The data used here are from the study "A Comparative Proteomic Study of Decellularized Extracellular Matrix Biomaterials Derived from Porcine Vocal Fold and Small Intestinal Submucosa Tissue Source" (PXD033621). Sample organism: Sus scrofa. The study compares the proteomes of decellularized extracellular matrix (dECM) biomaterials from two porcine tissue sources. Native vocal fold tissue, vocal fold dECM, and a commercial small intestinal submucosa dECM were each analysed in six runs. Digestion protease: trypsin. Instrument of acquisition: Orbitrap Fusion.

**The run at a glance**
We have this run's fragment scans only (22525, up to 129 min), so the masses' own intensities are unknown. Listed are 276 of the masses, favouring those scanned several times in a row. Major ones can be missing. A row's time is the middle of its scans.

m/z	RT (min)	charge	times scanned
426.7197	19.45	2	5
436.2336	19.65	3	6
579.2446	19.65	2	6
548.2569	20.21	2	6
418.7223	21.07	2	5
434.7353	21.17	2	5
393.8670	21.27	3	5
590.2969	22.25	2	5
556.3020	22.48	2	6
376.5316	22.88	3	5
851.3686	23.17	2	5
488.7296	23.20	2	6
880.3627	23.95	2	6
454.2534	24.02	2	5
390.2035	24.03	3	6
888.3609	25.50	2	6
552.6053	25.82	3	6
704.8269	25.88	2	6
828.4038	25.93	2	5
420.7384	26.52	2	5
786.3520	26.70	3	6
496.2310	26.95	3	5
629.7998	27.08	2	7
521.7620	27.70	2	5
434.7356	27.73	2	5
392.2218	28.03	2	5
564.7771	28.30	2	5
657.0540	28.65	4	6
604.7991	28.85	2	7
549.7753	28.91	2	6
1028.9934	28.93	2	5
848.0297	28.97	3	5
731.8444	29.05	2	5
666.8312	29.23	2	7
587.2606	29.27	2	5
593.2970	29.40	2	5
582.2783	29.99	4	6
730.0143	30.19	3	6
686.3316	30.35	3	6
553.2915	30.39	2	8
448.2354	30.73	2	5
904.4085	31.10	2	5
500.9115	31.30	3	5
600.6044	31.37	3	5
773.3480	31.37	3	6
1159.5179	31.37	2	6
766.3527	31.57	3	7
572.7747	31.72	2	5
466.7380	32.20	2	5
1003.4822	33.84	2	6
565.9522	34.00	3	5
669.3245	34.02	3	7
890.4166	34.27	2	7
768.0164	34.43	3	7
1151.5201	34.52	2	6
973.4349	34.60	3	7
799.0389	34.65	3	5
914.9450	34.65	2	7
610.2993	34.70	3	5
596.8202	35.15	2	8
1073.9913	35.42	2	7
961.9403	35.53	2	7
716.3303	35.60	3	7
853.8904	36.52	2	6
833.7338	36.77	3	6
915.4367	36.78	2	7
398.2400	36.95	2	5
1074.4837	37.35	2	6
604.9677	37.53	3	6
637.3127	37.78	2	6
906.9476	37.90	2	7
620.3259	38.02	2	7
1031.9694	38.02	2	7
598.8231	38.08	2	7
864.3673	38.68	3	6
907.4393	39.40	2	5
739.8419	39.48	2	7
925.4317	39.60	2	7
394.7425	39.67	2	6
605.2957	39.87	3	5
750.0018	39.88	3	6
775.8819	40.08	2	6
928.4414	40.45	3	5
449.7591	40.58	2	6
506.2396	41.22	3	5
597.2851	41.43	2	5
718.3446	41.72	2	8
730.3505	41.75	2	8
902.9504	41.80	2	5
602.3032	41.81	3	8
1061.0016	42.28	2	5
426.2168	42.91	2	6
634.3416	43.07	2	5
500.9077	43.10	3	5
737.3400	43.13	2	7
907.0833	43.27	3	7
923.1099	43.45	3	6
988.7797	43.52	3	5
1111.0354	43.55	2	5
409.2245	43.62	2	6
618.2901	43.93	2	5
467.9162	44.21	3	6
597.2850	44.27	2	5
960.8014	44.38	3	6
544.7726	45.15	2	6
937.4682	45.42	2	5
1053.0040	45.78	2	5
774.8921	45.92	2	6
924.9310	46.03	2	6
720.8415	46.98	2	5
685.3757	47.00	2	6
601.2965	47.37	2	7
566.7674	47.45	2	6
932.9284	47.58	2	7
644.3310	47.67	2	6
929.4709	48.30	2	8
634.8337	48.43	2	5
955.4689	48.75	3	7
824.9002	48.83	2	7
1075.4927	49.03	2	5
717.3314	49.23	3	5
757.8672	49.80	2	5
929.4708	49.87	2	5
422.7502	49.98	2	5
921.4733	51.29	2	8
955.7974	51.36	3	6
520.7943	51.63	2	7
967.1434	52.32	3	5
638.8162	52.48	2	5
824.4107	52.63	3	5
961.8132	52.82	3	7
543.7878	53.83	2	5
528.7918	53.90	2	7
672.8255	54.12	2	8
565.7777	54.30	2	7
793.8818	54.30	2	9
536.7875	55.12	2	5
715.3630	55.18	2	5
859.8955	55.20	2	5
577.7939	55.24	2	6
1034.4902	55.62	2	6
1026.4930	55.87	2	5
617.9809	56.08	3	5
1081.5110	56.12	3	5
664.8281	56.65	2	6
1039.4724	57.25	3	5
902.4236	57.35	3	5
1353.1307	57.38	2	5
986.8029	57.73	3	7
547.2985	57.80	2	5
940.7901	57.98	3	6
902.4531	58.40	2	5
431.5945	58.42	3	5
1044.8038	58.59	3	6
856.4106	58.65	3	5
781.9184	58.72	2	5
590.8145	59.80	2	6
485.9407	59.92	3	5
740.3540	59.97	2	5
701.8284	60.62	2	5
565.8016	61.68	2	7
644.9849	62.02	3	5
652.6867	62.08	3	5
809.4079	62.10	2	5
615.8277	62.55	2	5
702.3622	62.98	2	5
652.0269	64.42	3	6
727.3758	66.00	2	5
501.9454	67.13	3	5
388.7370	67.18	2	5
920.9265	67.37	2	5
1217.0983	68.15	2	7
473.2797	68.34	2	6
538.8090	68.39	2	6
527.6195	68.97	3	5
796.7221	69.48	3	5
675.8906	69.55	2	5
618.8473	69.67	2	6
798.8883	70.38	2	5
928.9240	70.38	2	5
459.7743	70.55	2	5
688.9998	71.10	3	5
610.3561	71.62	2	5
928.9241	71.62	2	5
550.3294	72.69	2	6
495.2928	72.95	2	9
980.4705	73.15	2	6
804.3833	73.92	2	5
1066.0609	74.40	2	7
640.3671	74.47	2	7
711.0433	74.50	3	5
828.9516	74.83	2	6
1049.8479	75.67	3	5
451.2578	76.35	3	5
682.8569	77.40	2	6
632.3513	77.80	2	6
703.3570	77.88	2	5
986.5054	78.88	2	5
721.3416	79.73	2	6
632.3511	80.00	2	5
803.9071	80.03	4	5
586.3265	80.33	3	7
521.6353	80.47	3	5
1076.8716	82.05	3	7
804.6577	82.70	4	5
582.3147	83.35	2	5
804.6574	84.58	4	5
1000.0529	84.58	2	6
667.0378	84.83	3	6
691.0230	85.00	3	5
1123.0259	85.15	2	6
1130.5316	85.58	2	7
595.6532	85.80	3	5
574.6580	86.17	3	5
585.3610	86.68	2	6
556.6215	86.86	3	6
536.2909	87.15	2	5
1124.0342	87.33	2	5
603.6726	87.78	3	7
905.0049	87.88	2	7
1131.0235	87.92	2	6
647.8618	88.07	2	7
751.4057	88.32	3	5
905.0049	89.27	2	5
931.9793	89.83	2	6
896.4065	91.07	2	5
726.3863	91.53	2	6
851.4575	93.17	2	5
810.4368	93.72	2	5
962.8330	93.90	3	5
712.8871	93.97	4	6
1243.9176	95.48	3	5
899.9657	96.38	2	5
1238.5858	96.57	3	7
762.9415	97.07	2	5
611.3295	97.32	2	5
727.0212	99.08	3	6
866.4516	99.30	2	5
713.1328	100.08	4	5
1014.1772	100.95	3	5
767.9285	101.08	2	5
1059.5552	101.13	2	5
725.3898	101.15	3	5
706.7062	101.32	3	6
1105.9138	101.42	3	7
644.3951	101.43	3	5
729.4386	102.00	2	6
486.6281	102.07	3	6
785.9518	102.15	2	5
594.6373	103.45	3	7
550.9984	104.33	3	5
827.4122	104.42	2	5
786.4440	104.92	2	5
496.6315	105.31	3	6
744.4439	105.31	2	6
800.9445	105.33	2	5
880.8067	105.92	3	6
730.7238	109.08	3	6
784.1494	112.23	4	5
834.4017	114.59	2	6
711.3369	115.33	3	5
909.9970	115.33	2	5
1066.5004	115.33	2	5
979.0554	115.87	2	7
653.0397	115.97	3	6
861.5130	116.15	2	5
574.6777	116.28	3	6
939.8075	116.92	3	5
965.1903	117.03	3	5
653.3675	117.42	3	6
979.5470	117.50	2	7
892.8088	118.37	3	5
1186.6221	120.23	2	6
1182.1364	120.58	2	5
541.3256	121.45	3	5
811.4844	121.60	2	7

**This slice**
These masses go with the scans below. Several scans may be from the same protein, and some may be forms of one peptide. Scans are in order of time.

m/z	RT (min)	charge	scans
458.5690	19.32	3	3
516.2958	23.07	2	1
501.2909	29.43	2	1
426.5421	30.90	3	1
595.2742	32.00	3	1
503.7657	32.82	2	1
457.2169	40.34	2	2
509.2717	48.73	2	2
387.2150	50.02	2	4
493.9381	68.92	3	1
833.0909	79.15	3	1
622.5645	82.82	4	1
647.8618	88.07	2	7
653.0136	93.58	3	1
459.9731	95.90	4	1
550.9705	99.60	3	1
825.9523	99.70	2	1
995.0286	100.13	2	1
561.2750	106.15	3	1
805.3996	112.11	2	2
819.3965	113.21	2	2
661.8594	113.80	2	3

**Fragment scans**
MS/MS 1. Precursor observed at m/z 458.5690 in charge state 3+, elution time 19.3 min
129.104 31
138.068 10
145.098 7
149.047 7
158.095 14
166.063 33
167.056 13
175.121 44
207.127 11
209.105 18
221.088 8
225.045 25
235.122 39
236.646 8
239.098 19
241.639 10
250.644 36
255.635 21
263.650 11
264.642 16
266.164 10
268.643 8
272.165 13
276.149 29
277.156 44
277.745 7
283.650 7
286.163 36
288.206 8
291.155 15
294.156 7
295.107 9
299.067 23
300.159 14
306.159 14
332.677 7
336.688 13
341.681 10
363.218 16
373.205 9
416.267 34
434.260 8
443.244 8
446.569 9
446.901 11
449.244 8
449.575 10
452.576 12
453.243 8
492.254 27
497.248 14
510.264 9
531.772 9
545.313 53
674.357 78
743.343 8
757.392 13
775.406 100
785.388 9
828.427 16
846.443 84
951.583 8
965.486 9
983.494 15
Matched peaks: 138.07 [a1+]; 158.10 [y1-NH3+]; 166.06 [b1+]; 175.12 [y1+]; 207.13 [PH-CO internal]; 209.11 [HA internal]; 235.12 [PH internal]; 255.64 [b4-H2O++]; 264.64 [b4++]; 266.16 [a2+]; 276.15 [b2-H2O+]; 288.21 [y2+]; 291.16 [b5-H2O++]; 294.16 [b2+]; 300.16 [b5++]; 306.16 [PHA internal]; 341.68 [b6-H2O++]; 363.22 [a3+]; 373.21 [b3-H2O+]; 416.27 [y3+]; 452.58 [prec-H2O+++]; 492.25 [y8++]; 510.26 [b4-H2O+]; 531.77 [y9-H2O++]; 545.31 [y4+]; 674.36 [y5+]; 757.39 [y6-H2O+]; 775.41 [y6+]; 828.43 [y7-H2O+]; 846.44 [y7+]; 965.49 [y8-H2O+]; 983.49 [y8+]
Candidate sequences:
1. (+27.99)-HKPHATEEQLR (strong)
From: Albumin (ALB, P08835)

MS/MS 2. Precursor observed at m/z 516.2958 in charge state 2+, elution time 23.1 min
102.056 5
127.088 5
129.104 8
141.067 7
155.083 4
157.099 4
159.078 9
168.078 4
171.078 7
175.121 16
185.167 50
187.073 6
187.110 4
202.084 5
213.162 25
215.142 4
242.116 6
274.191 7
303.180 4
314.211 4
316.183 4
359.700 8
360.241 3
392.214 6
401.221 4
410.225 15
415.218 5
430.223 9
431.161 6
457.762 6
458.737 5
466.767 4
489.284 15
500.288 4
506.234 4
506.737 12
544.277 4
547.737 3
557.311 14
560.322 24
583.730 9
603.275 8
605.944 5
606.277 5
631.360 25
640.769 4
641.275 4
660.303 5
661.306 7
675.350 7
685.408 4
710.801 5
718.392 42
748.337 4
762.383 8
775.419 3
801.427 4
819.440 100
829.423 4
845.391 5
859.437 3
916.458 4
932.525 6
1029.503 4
Matched peaks: 141.07 [SA-H2O internal]; 159.08 [SA internal]; 175.12 [y1+]; 185.17 [a2+]; 213.16 [b2+]; 215.14 [LT internal]; 303.18 [y2+]; 314.21 [b3+]; 316.18 [y5++]; 359.70 [y6++]; 401.22 [y7-H2O++]; 410.23 [y7++]; 457.76 [y8-H2O++]; 466.77 [y8++]; 489.28 [y3+]; 560.32 [y4+]; 631.36 [y5+]; 718.39 [y6+]; 801.43 [y7-H2O+]; 819.44 [y7+]; 932.53 [y8+]
Candidate sequences:
1. VLTSAAK(+58.01)QR (moderate)
From: Albumin (ALB, P08835), if the peptide is right

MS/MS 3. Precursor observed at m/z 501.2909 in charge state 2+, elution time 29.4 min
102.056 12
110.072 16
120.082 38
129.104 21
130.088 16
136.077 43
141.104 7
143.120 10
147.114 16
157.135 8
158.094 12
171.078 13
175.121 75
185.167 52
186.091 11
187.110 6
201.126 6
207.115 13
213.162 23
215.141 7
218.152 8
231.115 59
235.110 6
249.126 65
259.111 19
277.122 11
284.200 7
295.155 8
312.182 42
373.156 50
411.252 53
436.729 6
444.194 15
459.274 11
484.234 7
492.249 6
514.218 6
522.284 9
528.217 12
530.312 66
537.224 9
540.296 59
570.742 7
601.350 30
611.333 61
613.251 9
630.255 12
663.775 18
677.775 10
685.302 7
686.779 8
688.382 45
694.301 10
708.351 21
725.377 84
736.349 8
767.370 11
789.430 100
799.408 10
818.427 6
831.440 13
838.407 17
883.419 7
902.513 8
Matched peaks: 158.09 [y1-NH3+]; 175.12 [y1+]; 185.17 [a2+]; 213.16 [b2+]; 459.27 [y3+]; 530.31 [y4+]; 601.35 [y5+]; 688.38 [y6+]; 789.43 [y7+]; 902.51 [y8+]
Candidate sequences:
1. VLTSAAK(+27.99)QR (strong)
From: Albumin (ALB, P08835)

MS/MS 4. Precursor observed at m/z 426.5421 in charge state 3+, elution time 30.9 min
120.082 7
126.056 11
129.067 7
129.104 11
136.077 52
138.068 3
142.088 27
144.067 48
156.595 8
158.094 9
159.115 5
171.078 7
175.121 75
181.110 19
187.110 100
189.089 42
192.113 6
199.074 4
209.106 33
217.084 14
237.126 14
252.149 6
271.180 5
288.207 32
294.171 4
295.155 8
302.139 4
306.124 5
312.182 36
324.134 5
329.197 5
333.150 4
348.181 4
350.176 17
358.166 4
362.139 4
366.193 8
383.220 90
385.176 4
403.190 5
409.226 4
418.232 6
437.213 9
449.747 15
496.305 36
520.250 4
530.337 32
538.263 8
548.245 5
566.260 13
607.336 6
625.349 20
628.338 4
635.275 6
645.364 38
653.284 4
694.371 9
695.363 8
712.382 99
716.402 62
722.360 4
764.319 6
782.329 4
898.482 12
Matched peaks: 136.08 [imm. Y]; 156.60 [y2++]; 158.09 [y1-NH3+]; 175.12 [y1+]; 181.11 [AH-CO internal]; 189.09 [a2+]; 192.11 [y3++]; 199.07 [b2-H2O+]; 209.11 [AH internal]; 217.08 [b2+]; 294.17 [y2-H2O+]; 295.16 [y2-NH3+]; 312.18 [y2+]; 348.18 [y6-NH3++]; 350.18 [YK(+58.01) internal]; 362.14 [b3-H2O+]; 366.19 [y3-NH3+]; 383.22 [y3+]; 385.18 [K(+58.01)SE-H2O internal]; 403.19 [K(+58.01)SE internal]; 449.75 [y7++]; 496.31 [y4+]; 548.25 [b4-H2O+]; 607.34 [y5-H2O+]; 625.35 [y5+]; 635.28 [b5-H2O+]; 653.28 [b5+]; 694.37 [y6-H2O+]; 712.38 [y6+]; 764.32 [b6-H2O+]; 782.33 [b6+]; 898.48 [y7+]
Candidate sequences:
1. DTYK(+58.01)SEIAHR (moderate)
From: Albumin (ALB, P08835), if the peptide is right

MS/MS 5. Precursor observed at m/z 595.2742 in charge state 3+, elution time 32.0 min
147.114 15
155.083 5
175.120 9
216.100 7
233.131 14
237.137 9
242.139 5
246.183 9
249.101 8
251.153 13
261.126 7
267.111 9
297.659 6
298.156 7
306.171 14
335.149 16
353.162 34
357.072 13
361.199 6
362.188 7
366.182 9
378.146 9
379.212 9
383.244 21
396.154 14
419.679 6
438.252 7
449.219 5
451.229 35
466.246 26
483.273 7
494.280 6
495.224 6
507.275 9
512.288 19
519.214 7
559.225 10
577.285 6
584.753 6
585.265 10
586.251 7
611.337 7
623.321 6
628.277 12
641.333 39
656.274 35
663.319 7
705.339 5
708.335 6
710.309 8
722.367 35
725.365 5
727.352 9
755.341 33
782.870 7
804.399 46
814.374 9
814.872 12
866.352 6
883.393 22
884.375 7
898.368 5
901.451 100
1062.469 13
Matched peaks: 147.11 [y1+]; 216.10 [b2+]; 233.13 [PY-CO internal]; 237.14 [HV internal]; 246.18 [y2+]; 249.10 [EH-H2O internal]; 251.15 [HL internal]; 261.13 [PY internal]; 267.11 [EH internal]; 297.66 [b5++]; 335.15 [b3-H2O+]; 353.16 [b3+]; 366.18 [EHV internal]; 378.15 [EEH-H2O internal]; 379.21 [QHL internal]; 383.24 [y3+]; 396.15 [EEH internal]; 438.25 [a4+]; 449.22 [b4-NH3+]; 451.23 [y7++]; 466.25 [b4+]; 494.28 [y4-H2O+]; 495.22 [EEHV internal]; 507.28 [QHLQ internal]; 512.29 [y4+]; 519.21 [PYEE internal]; 559.23 [YEEH internal]; 577.29 [b5-NH3+]; 623.32 [y5-H2O+]; 641.33 [y5+]; 656.27 [PYEEH internal]; 705.34 [b6-NH3+]; 722.37 [b6+]; 755.34 [PYEEHV internal]; 804.40 [y6+]; 866.35 [b7-NH3+]; 901.45 [y7+]; 1062.47 [y8+]
Candidate sequences:
1. SQHLQQC(+58.01)PYEEHVK (very strong)
From: Albumin (ALB, P08835)

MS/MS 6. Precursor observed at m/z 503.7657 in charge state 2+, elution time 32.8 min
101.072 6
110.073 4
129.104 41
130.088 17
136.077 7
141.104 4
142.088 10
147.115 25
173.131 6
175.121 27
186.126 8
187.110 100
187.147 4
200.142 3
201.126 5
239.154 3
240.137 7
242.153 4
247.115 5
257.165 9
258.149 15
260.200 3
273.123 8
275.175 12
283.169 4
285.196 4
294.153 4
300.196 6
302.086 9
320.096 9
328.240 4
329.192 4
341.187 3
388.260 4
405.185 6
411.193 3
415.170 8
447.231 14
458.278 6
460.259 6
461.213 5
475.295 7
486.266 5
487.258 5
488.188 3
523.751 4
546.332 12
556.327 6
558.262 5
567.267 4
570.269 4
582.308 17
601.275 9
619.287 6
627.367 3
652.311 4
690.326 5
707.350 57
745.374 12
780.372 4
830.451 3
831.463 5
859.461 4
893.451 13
Matched peaks: 101.07 [imm. Q]; 129.10 [y1-H2O+]; 130.09 [y1-NH3+]; 147.12 [y1+]; 257.17 [y2-H2O+]; 258.15 [y2-NH3+]; 275.18 [y2+]; 283.17 [b2-NH3+]; 300.20 [b2+]; 302.09 [C(+58.01)AS-H2O internal]; 320.10 [C(+58.01)AS internal]; 388.26 [y3+]; 447.23 [y7++]; 461.21 [b3+]; 475.30 [y4+]; 546.33 [y5+]; 601.28 [b5-H2O+]; 619.29 [b5+]; 690.33 [y6-NH3+]; 707.35 [y6+]; 893.45 [y7+]
Candidate sequences:
1. LK(+58.01)C(+58.01)ASIQK (weak)
2. LK(+58.01)C(+58.01)ASLQK (very weak)
From: Albumin (ALB, P08835), if the peptide is right

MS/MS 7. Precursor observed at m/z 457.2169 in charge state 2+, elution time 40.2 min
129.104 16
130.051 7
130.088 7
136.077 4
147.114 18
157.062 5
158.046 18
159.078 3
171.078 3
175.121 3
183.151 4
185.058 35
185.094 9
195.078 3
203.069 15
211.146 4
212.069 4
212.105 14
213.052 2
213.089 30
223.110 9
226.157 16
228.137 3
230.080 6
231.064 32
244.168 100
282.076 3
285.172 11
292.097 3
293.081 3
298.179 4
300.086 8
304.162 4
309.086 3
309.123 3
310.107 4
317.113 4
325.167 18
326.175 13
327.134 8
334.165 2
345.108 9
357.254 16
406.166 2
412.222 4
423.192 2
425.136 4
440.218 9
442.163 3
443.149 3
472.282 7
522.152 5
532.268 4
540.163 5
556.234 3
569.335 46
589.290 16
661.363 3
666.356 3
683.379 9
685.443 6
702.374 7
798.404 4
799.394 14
Matched peaks: 129.10 [y1-H2O+]; 130.09 [y1-NH3+]; 147.11 [y1+]; 183.15 [IP-CO internal]; 185.09 [PD-CO internal]; 203.07 [a2+]; 211.15 [IP internal]; 212.11 [NP internal]; 213.05 [b2-H2O+]; 213.09 [PD internal]; 226.16 [y2-H2O+]; 230.08 [DN internal]; 231.06 [b2+]; 244.17 [y2+]; 285.17 [y5++]; 317.11 [a3+]; 326.18 [PDI internal]; 327.13 [DNP internal]; 345.11 [b3+]; 357.25 [y3+]; 425.14 [b4-NH3+]; 440.22 [NPDI internal]; 442.16 [b4+]; 472.28 [y4+]; 540.16 [b5-NH3+]; 569.34 [y5+]; 666.36 [y6-NH3+]; 683.38 [y6+]; 798.40 [y7+]
Candidate sequences:
1. N(+0.98)DNPDIPK (strong)
2. NDN(+0.98)PDIPK (very weak)
From: Albumin (ALB, P08835)

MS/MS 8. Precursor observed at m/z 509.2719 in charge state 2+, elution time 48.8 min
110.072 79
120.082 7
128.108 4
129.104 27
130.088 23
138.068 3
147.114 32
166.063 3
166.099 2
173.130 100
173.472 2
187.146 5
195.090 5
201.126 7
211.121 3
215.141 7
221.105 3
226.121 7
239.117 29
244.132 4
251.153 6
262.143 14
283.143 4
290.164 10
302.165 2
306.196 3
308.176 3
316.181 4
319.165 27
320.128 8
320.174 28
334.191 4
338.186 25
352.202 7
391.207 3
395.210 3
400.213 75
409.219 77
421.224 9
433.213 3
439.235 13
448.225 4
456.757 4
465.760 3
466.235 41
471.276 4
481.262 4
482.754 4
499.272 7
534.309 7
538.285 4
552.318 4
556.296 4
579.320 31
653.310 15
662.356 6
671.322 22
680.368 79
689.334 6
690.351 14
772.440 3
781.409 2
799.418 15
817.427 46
Matched peaks: 110.07 [imm. H]; 120.08 [imm. F]; 129.10 [y1-H2O+]; 130.09 [y1-NH3+]; 147.11 [y1+]; 173.13 [a2+]; 187.15 [TL-CO internal]; 201.13 [b2+]; 211.12 [HT-CO internal]; 215.14 [TL internal]; 221.11 [HT-H2O internal]; 239.12 [HT internal]; 244.13 [y2-H2O+]; 251.15 [IH internal]; 262.14 [y2+]; 290.16 [y5++]; 319.17 [y3+]; 320.13 [FGD internal]; 320.17 [b3-H2O+]; 334.19 [IHT-H2O internal]; 338.19 [b3+]; 352.20 [IHT internal]; 400.21 [y7-H2O++]; 409.22 [y7++]; 421.22 [b4-H2O+]; 433.21 [LFGD internal]; 439.24 [b4+]; 448.23 [y4-H2O+]; 456.76 [y8-H2O++]; 465.76 [y8++]; 466.24 [y4+]; 499.27 [HTLF internal]; 534.31 [b5-H2O+]; 552.32 [b5+]; 579.32 [y5+]; 662.36 [y6-H2O+]; 680.37 [y6+]; 799.42 [y7-H2O+]; 817.43 [y7+]
Candidate sequences:
1. SIHTLFGDK (weak)
2. SLHTLFGDK (weak)
From: Albumin (ALB, P08835)

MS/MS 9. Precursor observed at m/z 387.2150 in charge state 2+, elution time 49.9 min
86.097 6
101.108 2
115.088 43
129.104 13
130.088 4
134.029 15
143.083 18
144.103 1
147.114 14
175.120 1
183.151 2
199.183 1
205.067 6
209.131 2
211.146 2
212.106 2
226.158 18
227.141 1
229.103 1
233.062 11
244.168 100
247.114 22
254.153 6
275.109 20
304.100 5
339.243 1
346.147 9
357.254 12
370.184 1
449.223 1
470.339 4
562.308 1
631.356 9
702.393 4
Matched peaks: 86.10 [imm. L/I]; 101.11 [imm. K]; 115.09 [a2+]; 129.10 [y1-H2O+]; 130.09 [y1-NH3+]; 143.08 [b2+]; 147.11 [y1+]; 183.15 [LP-CO internal]; 205.07 [AC(+58.01)-CO internal]; 211.15 [LP internal]; 226.16 [y2-H2O+]; 227.14 [y2-NH3+]; 233.06 [AC(+58.01) internal]; 244.17 [y2+]; 247.11 [C(+58.01)L-CO internal]; 275.11 [C(+58.01)L internal]; 304.10 [b3+]; 339.24 [y3-H2O+]; 346.15 [AC(+58.01)L internal]; 357.25 [y3+]; 470.34 [y4+]; 631.36 [y5+]; 702.39 [y6+]
Candidate sequences:
1. AAC(+58.01)LLPK (very strong)
From: Albumin (ALB, P08835)

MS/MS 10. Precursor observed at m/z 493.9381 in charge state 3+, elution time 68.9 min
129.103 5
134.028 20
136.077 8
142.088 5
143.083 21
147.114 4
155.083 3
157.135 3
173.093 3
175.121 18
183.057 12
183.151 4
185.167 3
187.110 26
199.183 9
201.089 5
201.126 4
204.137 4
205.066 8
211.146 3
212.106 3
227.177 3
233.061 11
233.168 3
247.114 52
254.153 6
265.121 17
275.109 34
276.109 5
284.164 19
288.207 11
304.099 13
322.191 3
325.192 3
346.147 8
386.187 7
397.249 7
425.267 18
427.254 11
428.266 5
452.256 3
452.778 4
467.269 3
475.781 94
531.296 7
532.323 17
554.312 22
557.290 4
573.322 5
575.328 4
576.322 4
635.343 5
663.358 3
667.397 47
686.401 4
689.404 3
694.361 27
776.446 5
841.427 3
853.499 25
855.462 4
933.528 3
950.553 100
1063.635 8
Compared with scan 9, this peptide measures about 706.38 Da heavier. The peaks in common include scan 9's b2+ and b3+. Shifted by that mass: scan 9's y1+ to 853.50 (y6+ here), y2+ to 950.55 (y7+ here), y3+ to 1063.64 (y8+ here).
Matched peaks: 143.08 [b2+]; 175.12 [y1+]; 183.15 [LP-CO internal]; 199.18 [LL-CO internal]; 205.07 [AC(+58.01)-CO internal]; 211.15 [LP internal]; 227.18 [LL internal]; 233.06 [AC(+58.01) internal]; 247.11 [C(+58.01)L-CO internal]; 275.11 [C(+58.01)L internal]; 284.16 [PK(+58.01) internal]; 288.21 [y2+]; 304.10 [b3+]; 346.15 [AC(+58.01)L internal]; 397.25 [LPK(+58.01) internal]; 425.27 [y3+]; 427.25 [y6++]; 467.27 [y7-NH3++]; 475.78 [y7++]; 532.32 [y8++]; 554.31 [y4+]; 663.36 [PK(+58.01)IEH internal]; 667.40 [y5+]; 853.50 [y6+]; 933.53 [y7-NH3+]; 950.55 [y7+]; 1063.64 [y8+]
Candidate sequences:
1. AAC(+58.01)LLPK(+58.01)IEHLR (moderate)
From: Albumin (ALB, P08835), if the peptide is right

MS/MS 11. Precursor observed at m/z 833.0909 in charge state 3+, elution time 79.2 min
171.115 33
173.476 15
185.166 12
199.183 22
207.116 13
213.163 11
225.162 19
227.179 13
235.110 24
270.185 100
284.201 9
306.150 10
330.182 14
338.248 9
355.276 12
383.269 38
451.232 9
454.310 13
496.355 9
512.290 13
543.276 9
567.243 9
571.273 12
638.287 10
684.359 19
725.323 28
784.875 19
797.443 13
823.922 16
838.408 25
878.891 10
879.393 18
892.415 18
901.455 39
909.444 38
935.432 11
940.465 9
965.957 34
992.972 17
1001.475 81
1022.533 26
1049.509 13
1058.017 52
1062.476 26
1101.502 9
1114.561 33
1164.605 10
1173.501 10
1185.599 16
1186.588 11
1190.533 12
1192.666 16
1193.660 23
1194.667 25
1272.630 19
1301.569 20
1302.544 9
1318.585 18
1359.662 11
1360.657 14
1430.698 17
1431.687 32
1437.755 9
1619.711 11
Compared with scan 5, this peptide measures about 713.45 Da heavier. The peaks in common include that scan's y4+, y7+, y7++ and y8+.
Matched peaks: 171.12 [b2+]; 185.17 [LV-CO internal]; 199.18 [LI-CO internal]; 207.12 [FS-CO internal]; 213.16 [LV internal]; 227.18 [LI internal]; 235.11 [FS internal]; 270.19 [b3+]; 306.15 [AFS internal]; 355.28 [a4+]; 383.27 [b4+]; 451.23 [y7++]; 496.36 [b5+]; 512.29 [y4+]; 784.88 [y12++]; 892.42 [y14++]; 901.46 [y7+]; 965.96 [y15++]; 992.97 [y16-NH3++]; 1001.48 [y16++]; 1049.51 [b18-NH3++]; 1058.02 [b18++]; 1062.48 [y8+]; 1114.56 [y18++]; 1173.50 [y9-NH3+]; 1190.53 [y9+]; 1301.57 [y10-NH3+]; 1318.59 [y10+]; 1431.69 [y11+]
Candidate sequences:
1. GLVLIAFSQHLQQC(+58.01)PYEEHVK (very strong)
From: Albumin (ALB, P08835)

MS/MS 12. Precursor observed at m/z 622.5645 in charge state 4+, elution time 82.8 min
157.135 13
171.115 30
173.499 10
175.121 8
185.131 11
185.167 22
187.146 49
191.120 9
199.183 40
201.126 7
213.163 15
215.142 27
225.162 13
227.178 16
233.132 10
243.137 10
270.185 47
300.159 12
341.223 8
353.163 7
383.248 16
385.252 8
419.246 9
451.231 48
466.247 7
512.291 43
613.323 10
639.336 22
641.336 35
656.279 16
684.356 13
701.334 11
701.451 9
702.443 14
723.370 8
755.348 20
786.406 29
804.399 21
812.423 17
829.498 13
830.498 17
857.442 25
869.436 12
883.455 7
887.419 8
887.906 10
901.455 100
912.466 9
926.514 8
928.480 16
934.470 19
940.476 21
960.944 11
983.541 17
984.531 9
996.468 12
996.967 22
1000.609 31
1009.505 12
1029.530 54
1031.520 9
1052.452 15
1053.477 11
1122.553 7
Matched peaks: 171.12 [b2+]; 270.19 [b3+]; 353.16 [SQH internal]; 383.25 [y3+]; 451.23 [y7++]; 466.25 [SQHL internal]; 512.29 [y4+]; 641.34 [y5+]; 656.28 [PYEEH internal]; 755.35 [PYEEHV internal]; 804.40 [y6+]; 887.42 [y14++]; 901.46 [y7+]; 960.94 [y15++]; 996.47 [y16++]; 996.97 [y16++ M+1]; 1052.45 [y8+]
Candidate sequences:
1. GLVLIAFSQHLQQC(+47.98)PYEEHVK (weak)
From: Albumin (ALB, P08835), if the peptide is right

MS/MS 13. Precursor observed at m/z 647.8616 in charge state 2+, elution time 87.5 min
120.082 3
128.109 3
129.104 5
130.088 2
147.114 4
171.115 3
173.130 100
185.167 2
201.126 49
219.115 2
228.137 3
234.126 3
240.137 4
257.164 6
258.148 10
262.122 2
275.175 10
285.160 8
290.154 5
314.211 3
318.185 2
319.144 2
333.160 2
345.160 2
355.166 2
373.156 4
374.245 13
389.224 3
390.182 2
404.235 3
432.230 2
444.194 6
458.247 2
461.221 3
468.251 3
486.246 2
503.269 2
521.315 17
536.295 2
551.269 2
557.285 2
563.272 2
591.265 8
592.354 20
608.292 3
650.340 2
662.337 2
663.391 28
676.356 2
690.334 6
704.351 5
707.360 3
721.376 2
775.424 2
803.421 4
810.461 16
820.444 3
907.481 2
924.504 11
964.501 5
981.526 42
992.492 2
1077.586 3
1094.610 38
Matched peaks: 120.08 [imm. F]; 129.10 [y1-H2O+]; 130.09 [y1-NH3+]; 147.11 [y1+]; 171.12 [LG internal]; 173.13 [a2+]; 201.13 [b2+]; 219.12 [FA internal]; 228.14 [VQ internal]; 234.13 [NF-CO internal]; 257.16 [y2-H2O+]; 258.15 [y2-NH3+]; 262.12 [NF internal]; 275.18 [y2+]; 285.16 [LGN internal]; 290.15 [FAA internal]; 314.21 [b3+]; 318.19 [AFV internal]; 319.14 [GNF internal]; 333.16 [NFA internal]; 374.25 [y3+]; 389.22 [AAFV internal]; 390.18 [GNFA internal]; 432.23 [LGNF internal]; 468.25 [b5-NH3+]; 521.32 [y4+]; 592.35 [y5+]; 663.39 [y6+]; 810.46 [y7+]; 907.48 [y8-NH3+]; 924.50 [y8+]; 964.50 [y9-NH3+]; 981.53 [y9+]; 1077.59 [y10-NH3+]; 1094.61 [y10+]
Candidate sequences:
1. TVLGNFAAFVQK (very strong)
From: Albumin (ALB, P08835)

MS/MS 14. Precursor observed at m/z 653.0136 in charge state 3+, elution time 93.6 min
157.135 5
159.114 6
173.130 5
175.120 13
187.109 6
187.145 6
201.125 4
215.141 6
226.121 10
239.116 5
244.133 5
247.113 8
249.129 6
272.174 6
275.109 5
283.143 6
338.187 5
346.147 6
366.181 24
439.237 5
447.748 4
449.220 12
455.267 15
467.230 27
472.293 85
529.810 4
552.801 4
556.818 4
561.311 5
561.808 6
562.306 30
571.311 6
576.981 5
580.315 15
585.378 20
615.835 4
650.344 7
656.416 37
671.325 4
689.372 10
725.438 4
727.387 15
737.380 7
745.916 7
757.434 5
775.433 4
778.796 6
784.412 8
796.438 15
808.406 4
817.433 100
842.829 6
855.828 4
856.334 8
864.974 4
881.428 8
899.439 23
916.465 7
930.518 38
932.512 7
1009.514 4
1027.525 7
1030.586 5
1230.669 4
Matched peaks: 175.12 [y1+]; 187.15 [TL-CO internal]; 201.13 [a2+]; 215.14 [TL internal]; 239.12 [HT internal]; 244.13 [DK internal]; 247.11 [LC(+58.01)-CO internal]; 275.11 [LC(+58.01) internal]; 338.19 [a3+]; 346.15 [LC(+58.01)A internal]; 366.18 [b3+]; 439.24 [a4+]; 449.22 [b4-H2O+]; 455.27 [y4-NH3+]; 467.23 [b4+]; 472.29 [y4+]; 529.81 [y9++]; 561.81 [b10-H2O++]; 562.31 [b5-H2O+]; 576.98 [y15+++]; 580.32 [b5+]; 585.38 [y5+]; 615.84 [y11++]; 656.42 [y6+]; 689.37 [y12++]; 727.39 [b6+]; 745.92 [y13++]; 784.41 [b7+]; 796.44 [y14++]; 817.43 [y7+]; 864.97 [y15++]; 881.43 [b8-H2O+]; 899.44 [b8+]; 930.52 [y8+]; 1009.51 [b9-H2O+]; 1027.53 [b9+]; 1230.67 [y11+]
Candidate sequences:
1. (+27.99)-SIHTLFGDKLC(+58.01)AIPSLR (moderate)
2. S(+27.99)IHTLFGDKLC(+58.01)AIPSLR (very weak)
From: Albumin (ALB, P08835)

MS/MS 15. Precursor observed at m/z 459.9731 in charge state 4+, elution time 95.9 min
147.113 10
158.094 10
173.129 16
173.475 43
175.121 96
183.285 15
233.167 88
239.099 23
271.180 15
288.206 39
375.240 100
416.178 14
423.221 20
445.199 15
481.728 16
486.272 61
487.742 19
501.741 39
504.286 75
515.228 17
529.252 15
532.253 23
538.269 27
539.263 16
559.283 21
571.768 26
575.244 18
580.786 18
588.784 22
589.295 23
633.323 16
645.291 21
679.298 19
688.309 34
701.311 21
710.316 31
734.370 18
Matched peaks: none
Candidate sequences: unassigned

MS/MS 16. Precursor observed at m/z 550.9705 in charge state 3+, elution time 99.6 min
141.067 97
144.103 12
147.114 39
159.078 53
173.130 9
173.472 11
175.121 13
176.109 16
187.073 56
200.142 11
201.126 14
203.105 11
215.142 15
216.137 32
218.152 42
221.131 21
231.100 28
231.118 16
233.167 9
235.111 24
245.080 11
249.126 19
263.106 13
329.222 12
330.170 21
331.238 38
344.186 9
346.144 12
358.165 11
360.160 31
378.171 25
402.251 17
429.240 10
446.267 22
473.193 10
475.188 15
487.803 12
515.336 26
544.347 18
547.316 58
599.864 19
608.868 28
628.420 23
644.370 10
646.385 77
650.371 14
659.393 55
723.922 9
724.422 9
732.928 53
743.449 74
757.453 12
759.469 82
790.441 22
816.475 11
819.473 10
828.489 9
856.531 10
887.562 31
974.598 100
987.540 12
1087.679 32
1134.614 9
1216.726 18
Matched peaks: 147.11 [y1+]; 159.08 [a2+]; 187.07 [b2+]; 200.14 [y2-H2O+]; 201.13 [y2-NH3+]; 203.11 [TE-CO internal]; 216.14 [SK internal]; 218.15 [y2+]; 221.13 [FT-CO internal]; 231.10 [TE internal]; 235.11 [DF-CO internal]; 249.13 [FT internal]; 263.11 [DF internal]; 329.22 [ISK internal]; 330.17 [EIS internal]; 331.24 [y3+]; 344.19 [TEI internal]; 360.16 [FTE-H2O internal]; 378.17 [FTE internal]; 429.24 [y4-NH3+]; 446.27 [y4+]; 487.80 [y9++]; 544.35 [y10++]; 547.32 [y5+]; 599.86 [y11-H2O++]; 608.87 [y11++]; 646.39 [y6+]; 659.39 [y12++]; 723.92 [y13-H2O++]; 724.42 [y13-H2O++ M+1]; 732.93 [y13++]; 759.47 [y7+]; 790.44 [y14++]; 887.56 [y8+]; 974.60 [y9+]; 1087.68 [y10+]; 1216.73 [y11+]
Candidate sequences:
1. ADFTEISKIVTDLAK (very strong)
From: Albumin (ALB, P08835)

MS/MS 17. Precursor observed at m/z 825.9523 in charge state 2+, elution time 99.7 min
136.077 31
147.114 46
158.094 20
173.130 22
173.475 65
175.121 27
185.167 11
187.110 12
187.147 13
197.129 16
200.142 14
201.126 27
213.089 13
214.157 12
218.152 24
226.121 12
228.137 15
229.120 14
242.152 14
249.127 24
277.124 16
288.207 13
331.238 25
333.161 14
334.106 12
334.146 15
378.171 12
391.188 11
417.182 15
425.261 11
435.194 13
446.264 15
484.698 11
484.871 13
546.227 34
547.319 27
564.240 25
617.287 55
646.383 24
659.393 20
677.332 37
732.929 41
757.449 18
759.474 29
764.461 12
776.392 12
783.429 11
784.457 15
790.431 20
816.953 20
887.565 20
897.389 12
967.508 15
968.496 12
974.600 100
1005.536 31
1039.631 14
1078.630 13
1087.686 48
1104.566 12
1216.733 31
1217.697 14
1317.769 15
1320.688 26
The same neutral mass as scan 16, at another charge and at about the same time. The peaks in common include scan 16's y7+, y8+, y9+, y10+, y11+, y12++, y13++ and y14++.
Matched peaks: 147.11 [y1+]; 200.14 [y2-H2O+]; 201.13 [y2-NH3+]; 218.15 [y2+]; 229.12 [DL internal]; 249.13 [FT internal]; 331.24 [y3+]; 334.15 [b3+]; 378.17 [FTE internal]; 417.18 [b4-H2O+]; 435.19 [b4+]; 446.26 [y4+]; 546.23 [b5-H2O+]; 547.32 [y5+]; 564.24 [b5+]; 646.38 [y6+]; 659.39 [y12++]; 677.33 [b6+]; 732.93 [y13++]; 759.47 [y7+]; 790.43 [y14++]; 816.95 [prec-H2O++]; 887.57 [y8+]; 974.60 [y9+]; 1005.54 [b9+]; 1087.69 [y10+]; 1216.73 [y11+]; 1317.77 [y12+]; 1320.69 [b12+]
Candidate sequences:
1. ADFTEISKIVTDLAK (very strong)
From: Albumin (ALB, P08835)

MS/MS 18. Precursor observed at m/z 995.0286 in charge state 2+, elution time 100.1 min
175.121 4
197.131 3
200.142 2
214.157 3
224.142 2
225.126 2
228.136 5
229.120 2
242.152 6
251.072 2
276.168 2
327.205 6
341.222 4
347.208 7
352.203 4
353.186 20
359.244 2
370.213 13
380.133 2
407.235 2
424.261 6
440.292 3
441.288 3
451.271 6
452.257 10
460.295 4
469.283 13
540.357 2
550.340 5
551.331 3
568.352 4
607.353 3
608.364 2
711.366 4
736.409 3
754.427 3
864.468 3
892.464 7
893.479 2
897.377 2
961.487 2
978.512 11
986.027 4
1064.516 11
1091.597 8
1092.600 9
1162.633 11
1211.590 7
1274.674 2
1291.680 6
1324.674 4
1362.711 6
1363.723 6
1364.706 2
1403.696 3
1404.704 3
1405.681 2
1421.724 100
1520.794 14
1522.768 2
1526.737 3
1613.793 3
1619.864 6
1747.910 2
Matched peaks: 175.12 [y1+]; 197.13 [VP internal]; 200.14 [QV-CO internal]; 214.16 [a2+]; 224.14 [b2-H2O+]; 225.13 [b2-NH3+]; 228.14 [QV internal]; 242.15 [b2+]; 327.21 [QVV internal]; 341.22 [LQV internal]; 352.20 [b3-H2O+]; 353.19 [b3-NH3+]; 359.24 [y3+]; 370.21 [b3+]; 424.26 [QVVP internal]; 440.29 [LQVV internal]; 441.29 [a4+]; 451.27 [b4-H2O+]; 452.26 [b4-NH3+]; 469.28 [b4+]; 540.36 [a5+]; 550.34 [b5-H2O+]; 568.35 [b5+]; 711.37 [y12++]; 892.46 [y7+]; 986.03 [prec-H2O++]; 1064.52 [y9+]; 1211.59 [y10+]; 1324.67 [y11+]; 1404.70 [y12-NH3+]; 1421.72 [y12+]; 1520.79 [y13+]; 1613.79 [b14-NH3+]; 1619.86 [y14+]; 1747.91 [y15+]
Candidate sequences:
1. QLQVVPLFGDM(+31.99)QIELAR (strong)
From: Cytoplasmic FMR1-interacting protein (A0A8D0LSF6)

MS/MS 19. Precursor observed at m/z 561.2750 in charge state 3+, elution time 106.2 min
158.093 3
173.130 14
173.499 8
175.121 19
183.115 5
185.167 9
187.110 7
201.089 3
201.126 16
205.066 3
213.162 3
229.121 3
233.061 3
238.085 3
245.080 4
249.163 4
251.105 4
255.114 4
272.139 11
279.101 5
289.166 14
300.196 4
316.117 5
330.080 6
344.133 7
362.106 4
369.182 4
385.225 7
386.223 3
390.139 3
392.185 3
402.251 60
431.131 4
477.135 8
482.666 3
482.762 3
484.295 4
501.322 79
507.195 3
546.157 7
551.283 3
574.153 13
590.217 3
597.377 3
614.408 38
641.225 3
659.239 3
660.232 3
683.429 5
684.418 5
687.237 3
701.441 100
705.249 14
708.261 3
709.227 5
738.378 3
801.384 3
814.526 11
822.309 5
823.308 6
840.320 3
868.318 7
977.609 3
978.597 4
Matched peaks: 158.09 [y1-NH3+]; 175.12 [y1+]; 185.17 [LV-CO internal]; 201.09 [AE internal]; 201.13 [a2+]; 205.07 [C(+58.01)A-CO internal]; 213.16 [LV internal]; 229.12 [b2+]; 233.06 [C(+58.01)A internal]; 245.08 [ED internal]; 251.11 [DY-CO internal]; 272.14 [y2-NH3+]; 279.10 [DY internal]; 289.17 [y2+]; 300.20 [SLV internal]; 316.12 [AED internal]; 362.11 [C(+58.01)AE internal]; 385.23 [y3-NH3+]; 390.14 [b3+]; 392.19 [DYL internal]; 402.25 [y3+]; 477.14 [C(+58.01)AED internal]; 484.30 [y4-NH3+]; 501.32 [y4+]; 590.22 [b5+]; 597.38 [y5-NH3+]; 614.41 [y5+]; 683.43 [y6-H2O+]; 684.42 [y6-NH3+]; 687.24 [b6-H2O+]; 701.44 [y6+]; 705.25 [b6+]; 814.53 [y7+]; 840.32 [a7+]; 868.32 [b7+]
Candidate sequences:
1. (+27.99)-LSC(+58.01)AEDYLSLVLNR (weak)
2. LS(+27.99)C(+58.01)AEDYLSLVLNR (very weak)
From: Albumin (ALB, P08835), if the peptide is right

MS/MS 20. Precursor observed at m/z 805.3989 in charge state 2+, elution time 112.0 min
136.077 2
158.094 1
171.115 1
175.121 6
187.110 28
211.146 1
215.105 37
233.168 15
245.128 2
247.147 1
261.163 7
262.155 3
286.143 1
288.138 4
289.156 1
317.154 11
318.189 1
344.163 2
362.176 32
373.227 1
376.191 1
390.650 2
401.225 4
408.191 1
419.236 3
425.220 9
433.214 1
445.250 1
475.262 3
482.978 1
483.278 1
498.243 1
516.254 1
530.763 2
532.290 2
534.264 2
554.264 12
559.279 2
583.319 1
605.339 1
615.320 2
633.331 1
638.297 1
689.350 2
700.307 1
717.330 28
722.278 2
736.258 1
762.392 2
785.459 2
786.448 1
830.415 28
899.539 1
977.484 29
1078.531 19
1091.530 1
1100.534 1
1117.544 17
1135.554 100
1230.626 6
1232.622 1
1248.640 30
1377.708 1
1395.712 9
Matched peaks: 136.08 [imm. Y]; 158.09 [y1-NH3+]; 171.12 [LG internal]; 175.12 [y1+]; 187.11 [a2+]; 215.11 [b2+]; 233.17 [FL-CO internal]; 245.13 [y2-NH3+]; 247.15 [VF internal]; 261.16 [FL internal]; 262.16 [y2+]; 344.16 [b3-H2O+]; 362.18 [b3+]; 408.19 [y3-NH3+]; 419.24 [FLGT internal]; 425.22 [y3+]; 475.26 [b4+]; 530.76 [y8-H2O++]; 554.26 [y4+]; 559.28 [y9-H2O++]; 605.34 [a6+]; 615.32 [b6-H2O+]; 633.33 [b6+]; 689.35 [y11-H2O++]; 700.31 [y5-NH3+]; 717.33 [y5+]; 762.39 [b7-H2O+]; 830.42 [y6+]; 977.48 [y7+]; 1078.53 [y8+]; 1117.54 [y9-H2O+]; 1135.55 [y9+]; 1230.63 [y10-H2O+]; 1248.64 [y10+]; 1377.71 [y11-H2O+]; 1395.71 [y11+]
Candidate sequences:
1. DVFLGTFLYEYSR (very strong)
From: a variant or close relative of Albumin (ALB, P08835)

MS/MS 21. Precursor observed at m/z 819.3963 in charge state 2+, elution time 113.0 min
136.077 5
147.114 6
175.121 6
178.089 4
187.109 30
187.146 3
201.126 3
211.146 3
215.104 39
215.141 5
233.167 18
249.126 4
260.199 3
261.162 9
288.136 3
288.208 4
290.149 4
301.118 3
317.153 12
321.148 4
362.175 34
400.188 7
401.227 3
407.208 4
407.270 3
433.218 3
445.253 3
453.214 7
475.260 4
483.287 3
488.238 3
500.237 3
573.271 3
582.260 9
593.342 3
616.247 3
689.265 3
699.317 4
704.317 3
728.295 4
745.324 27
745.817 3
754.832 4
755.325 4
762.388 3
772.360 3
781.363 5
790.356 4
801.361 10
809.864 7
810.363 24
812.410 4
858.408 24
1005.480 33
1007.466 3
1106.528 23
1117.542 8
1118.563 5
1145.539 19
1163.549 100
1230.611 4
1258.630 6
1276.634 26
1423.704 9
Compared with scan 20, the neutral mass is about 27.99 Da heavier. The peaks in common include that scan's b2+, b3+, b4+ and y1+. Shifted by that mass: that scan's y2+ to 290.15, y3+ to 453.21, y4+ to 582.26, y5+ to 745.32, y6+ to 858.41.
Matched peaks: 136.08 [imm. Y]; 175.12 [y1+]; 187.11 [a2+]; 215.10 [b2+]; 233.17 [FL-CO internal]; 249.13 [TF internal]; 261.16 [FL internal]; 290.15 [y2+]; 362.18 [b3+]; 453.21 [y3+]; 475.26 [b4+]; 573.27 [y9-H2O++]; 582.26 [y4+]; 728.30 [y5-NH3+]; 745.32 [y5+]; 762.39 [b7-H2O+]; 858.41 [y6+]; 1005.48 [y7+]; 1106.53 [y8+]; 1145.54 [y9-H2O+]; 1163.55 [y9+]; 1258.63 [y10-H2O+]; 1276.63 [y10+]; 1423.70 [y11+]
Candidate sequences:
1. DVFLGTFLYEYS(+27.99)R (strong)
From: a variant or close relative of Albumin (ALB, P08835)

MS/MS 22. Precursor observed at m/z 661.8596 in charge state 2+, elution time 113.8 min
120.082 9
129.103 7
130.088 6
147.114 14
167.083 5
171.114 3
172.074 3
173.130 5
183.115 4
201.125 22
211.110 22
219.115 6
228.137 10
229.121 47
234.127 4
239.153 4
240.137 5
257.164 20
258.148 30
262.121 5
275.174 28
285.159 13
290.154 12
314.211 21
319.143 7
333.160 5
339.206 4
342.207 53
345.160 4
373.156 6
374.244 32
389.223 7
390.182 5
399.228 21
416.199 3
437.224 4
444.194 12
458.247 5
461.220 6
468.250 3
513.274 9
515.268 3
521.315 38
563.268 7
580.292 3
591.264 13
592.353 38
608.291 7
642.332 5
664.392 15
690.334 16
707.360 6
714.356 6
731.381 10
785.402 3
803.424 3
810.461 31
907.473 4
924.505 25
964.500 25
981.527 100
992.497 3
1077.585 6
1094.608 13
Against scan 13, the neutral mass is about 28.00 Da heavier. The peaks in common include scan 13's y2+, y3+, y4+, y5+, y7+, y8+, y9+ and y10+. Shifted by that mass: that scan's b2+ to 229.12, b3+ to 342.21.
Matched peaks: 120.08 [imm. F]; 129.10 [y1-H2O+]; 130.09 [y1-NH3+]; 147.11 [y1+]; 171.11 [LG internal]; 172.07 [GN internal]; 201.13 [a2+]; 211.11 [b2-H2O+]; 219.12 [FA internal]; 228.14 [VQ internal]; 229.12 [b2+]; 234.13 [NF-CO internal]; 257.16 [y2-H2O+]; 258.15 [y2-NH3+]; 262.12 [NF internal]; 275.17 [y2+]; 285.16 [LGN internal]; 290.15 [FAA internal]; 314.21 [a3+]; 319.14 [GNF internal]; 333.16 [NFA internal]; 342.21 [b3+]; 374.24 [y3+]; 389.22 [AAFV internal]; 390.18 [GNFA internal]; 399.23 [b4+]; 437.22 [FAAF internal]; 513.27 [b5+]; 521.32 [y4+]; 592.35 [y5+]; 642.33 [b6-H2O+]; 714.36 [b7-NH3+]; 731.38 [b7+]; 810.46 [y7+]; 907.47 [y8-NH3+]; 924.51 [y8+]; 964.50 [y9-NH3+]; 981.53 [y9+]; 1077.59 [y10-NH3+]; 1094.61 [y10+]
Candidate sequences:
1. (+27.99)-TVLGNFAAFVQK (strong)
From: Albumin (ALB, P08835)

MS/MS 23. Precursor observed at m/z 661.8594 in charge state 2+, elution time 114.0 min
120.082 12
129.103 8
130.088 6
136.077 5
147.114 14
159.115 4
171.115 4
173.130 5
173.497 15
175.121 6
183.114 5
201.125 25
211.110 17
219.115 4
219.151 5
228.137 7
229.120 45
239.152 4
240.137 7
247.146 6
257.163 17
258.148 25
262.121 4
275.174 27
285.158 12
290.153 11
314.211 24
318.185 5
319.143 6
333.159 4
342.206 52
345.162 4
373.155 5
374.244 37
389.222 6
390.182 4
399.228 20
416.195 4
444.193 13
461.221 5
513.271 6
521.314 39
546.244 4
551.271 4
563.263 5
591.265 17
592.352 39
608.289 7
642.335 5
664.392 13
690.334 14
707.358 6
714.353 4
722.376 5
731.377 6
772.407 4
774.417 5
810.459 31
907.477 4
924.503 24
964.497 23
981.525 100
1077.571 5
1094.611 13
The same precursor as scan 22 and at about the same time. The peaks in common include that scan's y2+, y3+, y4+, y5+, y7+, y8+, y9+ and y10+.
Matched peaks: 120.08 [imm. F]; 129.10 [y1-H2O+]; 130.09 [y1-NH3+]; 147.11 [y1+]; 171.12 [LG internal]; 201.13 [a2+]; 211.11 [b2-H2O+]; 219.12 [FA internal]; 219.15 [FV-CO internal]; 228.14 [VQ internal]; 229.12 [b2+]; 247.15 [FV internal]; 257.16 [y2-H2O+]; 258.15 [y2-NH3+]; 262.12 [NF internal]; 275.17 [y2+]; 285.16 [LGN internal]; 290.15 [FAA internal]; 314.21 [a3+]; 318.19 [AFV internal]; 319.14 [GNF internal]; 333.16 [NFA internal]; 342.21 [b3+]; 374.24 [y3+]; 389.22 [AAFV internal]; 390.18 [GNFA internal]; 399.23 [b4+]; 513.27 [b5+]; 521.31 [y4+]; 592.35 [y5+]; 642.34 [b6-H2O+]; 714.35 [b7-NH3+]; 731.38 [b7+]; 810.46 [y7+]; 907.48 [y8-NH3+]; 924.50 [y8+]; 964.50 [y9-NH3+]; 981.53 [y9+]; 1094.61 [y10+]
Candidate sequences:
1. (+27.99)-TVLGNFAAFVQK (strong)
From: Albumin (ALB, P08835)

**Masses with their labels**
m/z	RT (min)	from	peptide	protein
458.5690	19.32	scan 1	(+27.99)-HKPHATEEQLR	ALB
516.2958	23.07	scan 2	VLTSAAK(+58.01)QR (uncertain)	ALB, if the peptide is right
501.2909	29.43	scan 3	VLTSAAK(+27.99)QR	ALB
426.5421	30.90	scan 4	DTYK(+58.01)SEIAHR (uncertain)	ALB, if the peptide is right
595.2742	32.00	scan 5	SQHLQQC(+58.01)PYEEHVK	ALB
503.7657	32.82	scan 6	LK(+58.01)C(+58.01)ASIQK (only a guess)	ALB, if the peptide is right
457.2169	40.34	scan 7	N(+0.98)DNPDIPK (site uncertain)	ALB
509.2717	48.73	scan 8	SIHTLFGDK (I or L uncertain)	ALB
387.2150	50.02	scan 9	AAC(+58.01)LLPK	ALB
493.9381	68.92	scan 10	AAC(+58.01)LLPK(+58.01)IEHLR (uncertain)	ALB, if the peptide is right
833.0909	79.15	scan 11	GLVLIAFSQHLQQC(+58.01)PYEEHVK	ALB
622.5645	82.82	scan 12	GLVLIAFSQHLQQC(+47.98)PYEEHVK (only a guess)	ALB, if the peptide is right
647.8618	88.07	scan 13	TVLGNFAAFVQK	ALB
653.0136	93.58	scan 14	(+27.99)-SIHTLFGDKLC(+58.01)AIPSLR (site uncertain)	ALB
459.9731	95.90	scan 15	no label	-
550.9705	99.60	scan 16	ADFTEISKIVTDLAK	ALB
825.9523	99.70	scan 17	ADFTEISKIVTDLAK	ALB
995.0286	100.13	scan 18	QLQVVPLFGDM(+31.99)QIELAR	Cytoplasmic FMR1-interacting protein (A0A8D0LSF6)
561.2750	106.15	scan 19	(+27.99)-LSC(+58.01)AEDYLSLVLNR (uncertain)	ALB, if the peptide is right
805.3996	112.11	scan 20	DVFLGTFLYEYSR	a variant or close relative of ALB
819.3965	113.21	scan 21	DVFLGTFLYEYS(+27.99)R	a variant or close relative of ALB
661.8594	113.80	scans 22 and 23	(+27.99)-TVLGNFAAFVQK	ALB

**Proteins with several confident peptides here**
- Scans 1, 3, 5, 7, 8, 9, 11, 13, 14, 16, 17, 20, 21, 22 and 23: 11 peptides of Albumin (ALB, P08835) or of its close relatives. Scans 2, 4, 6, 10, 12 and 19 may belong here too.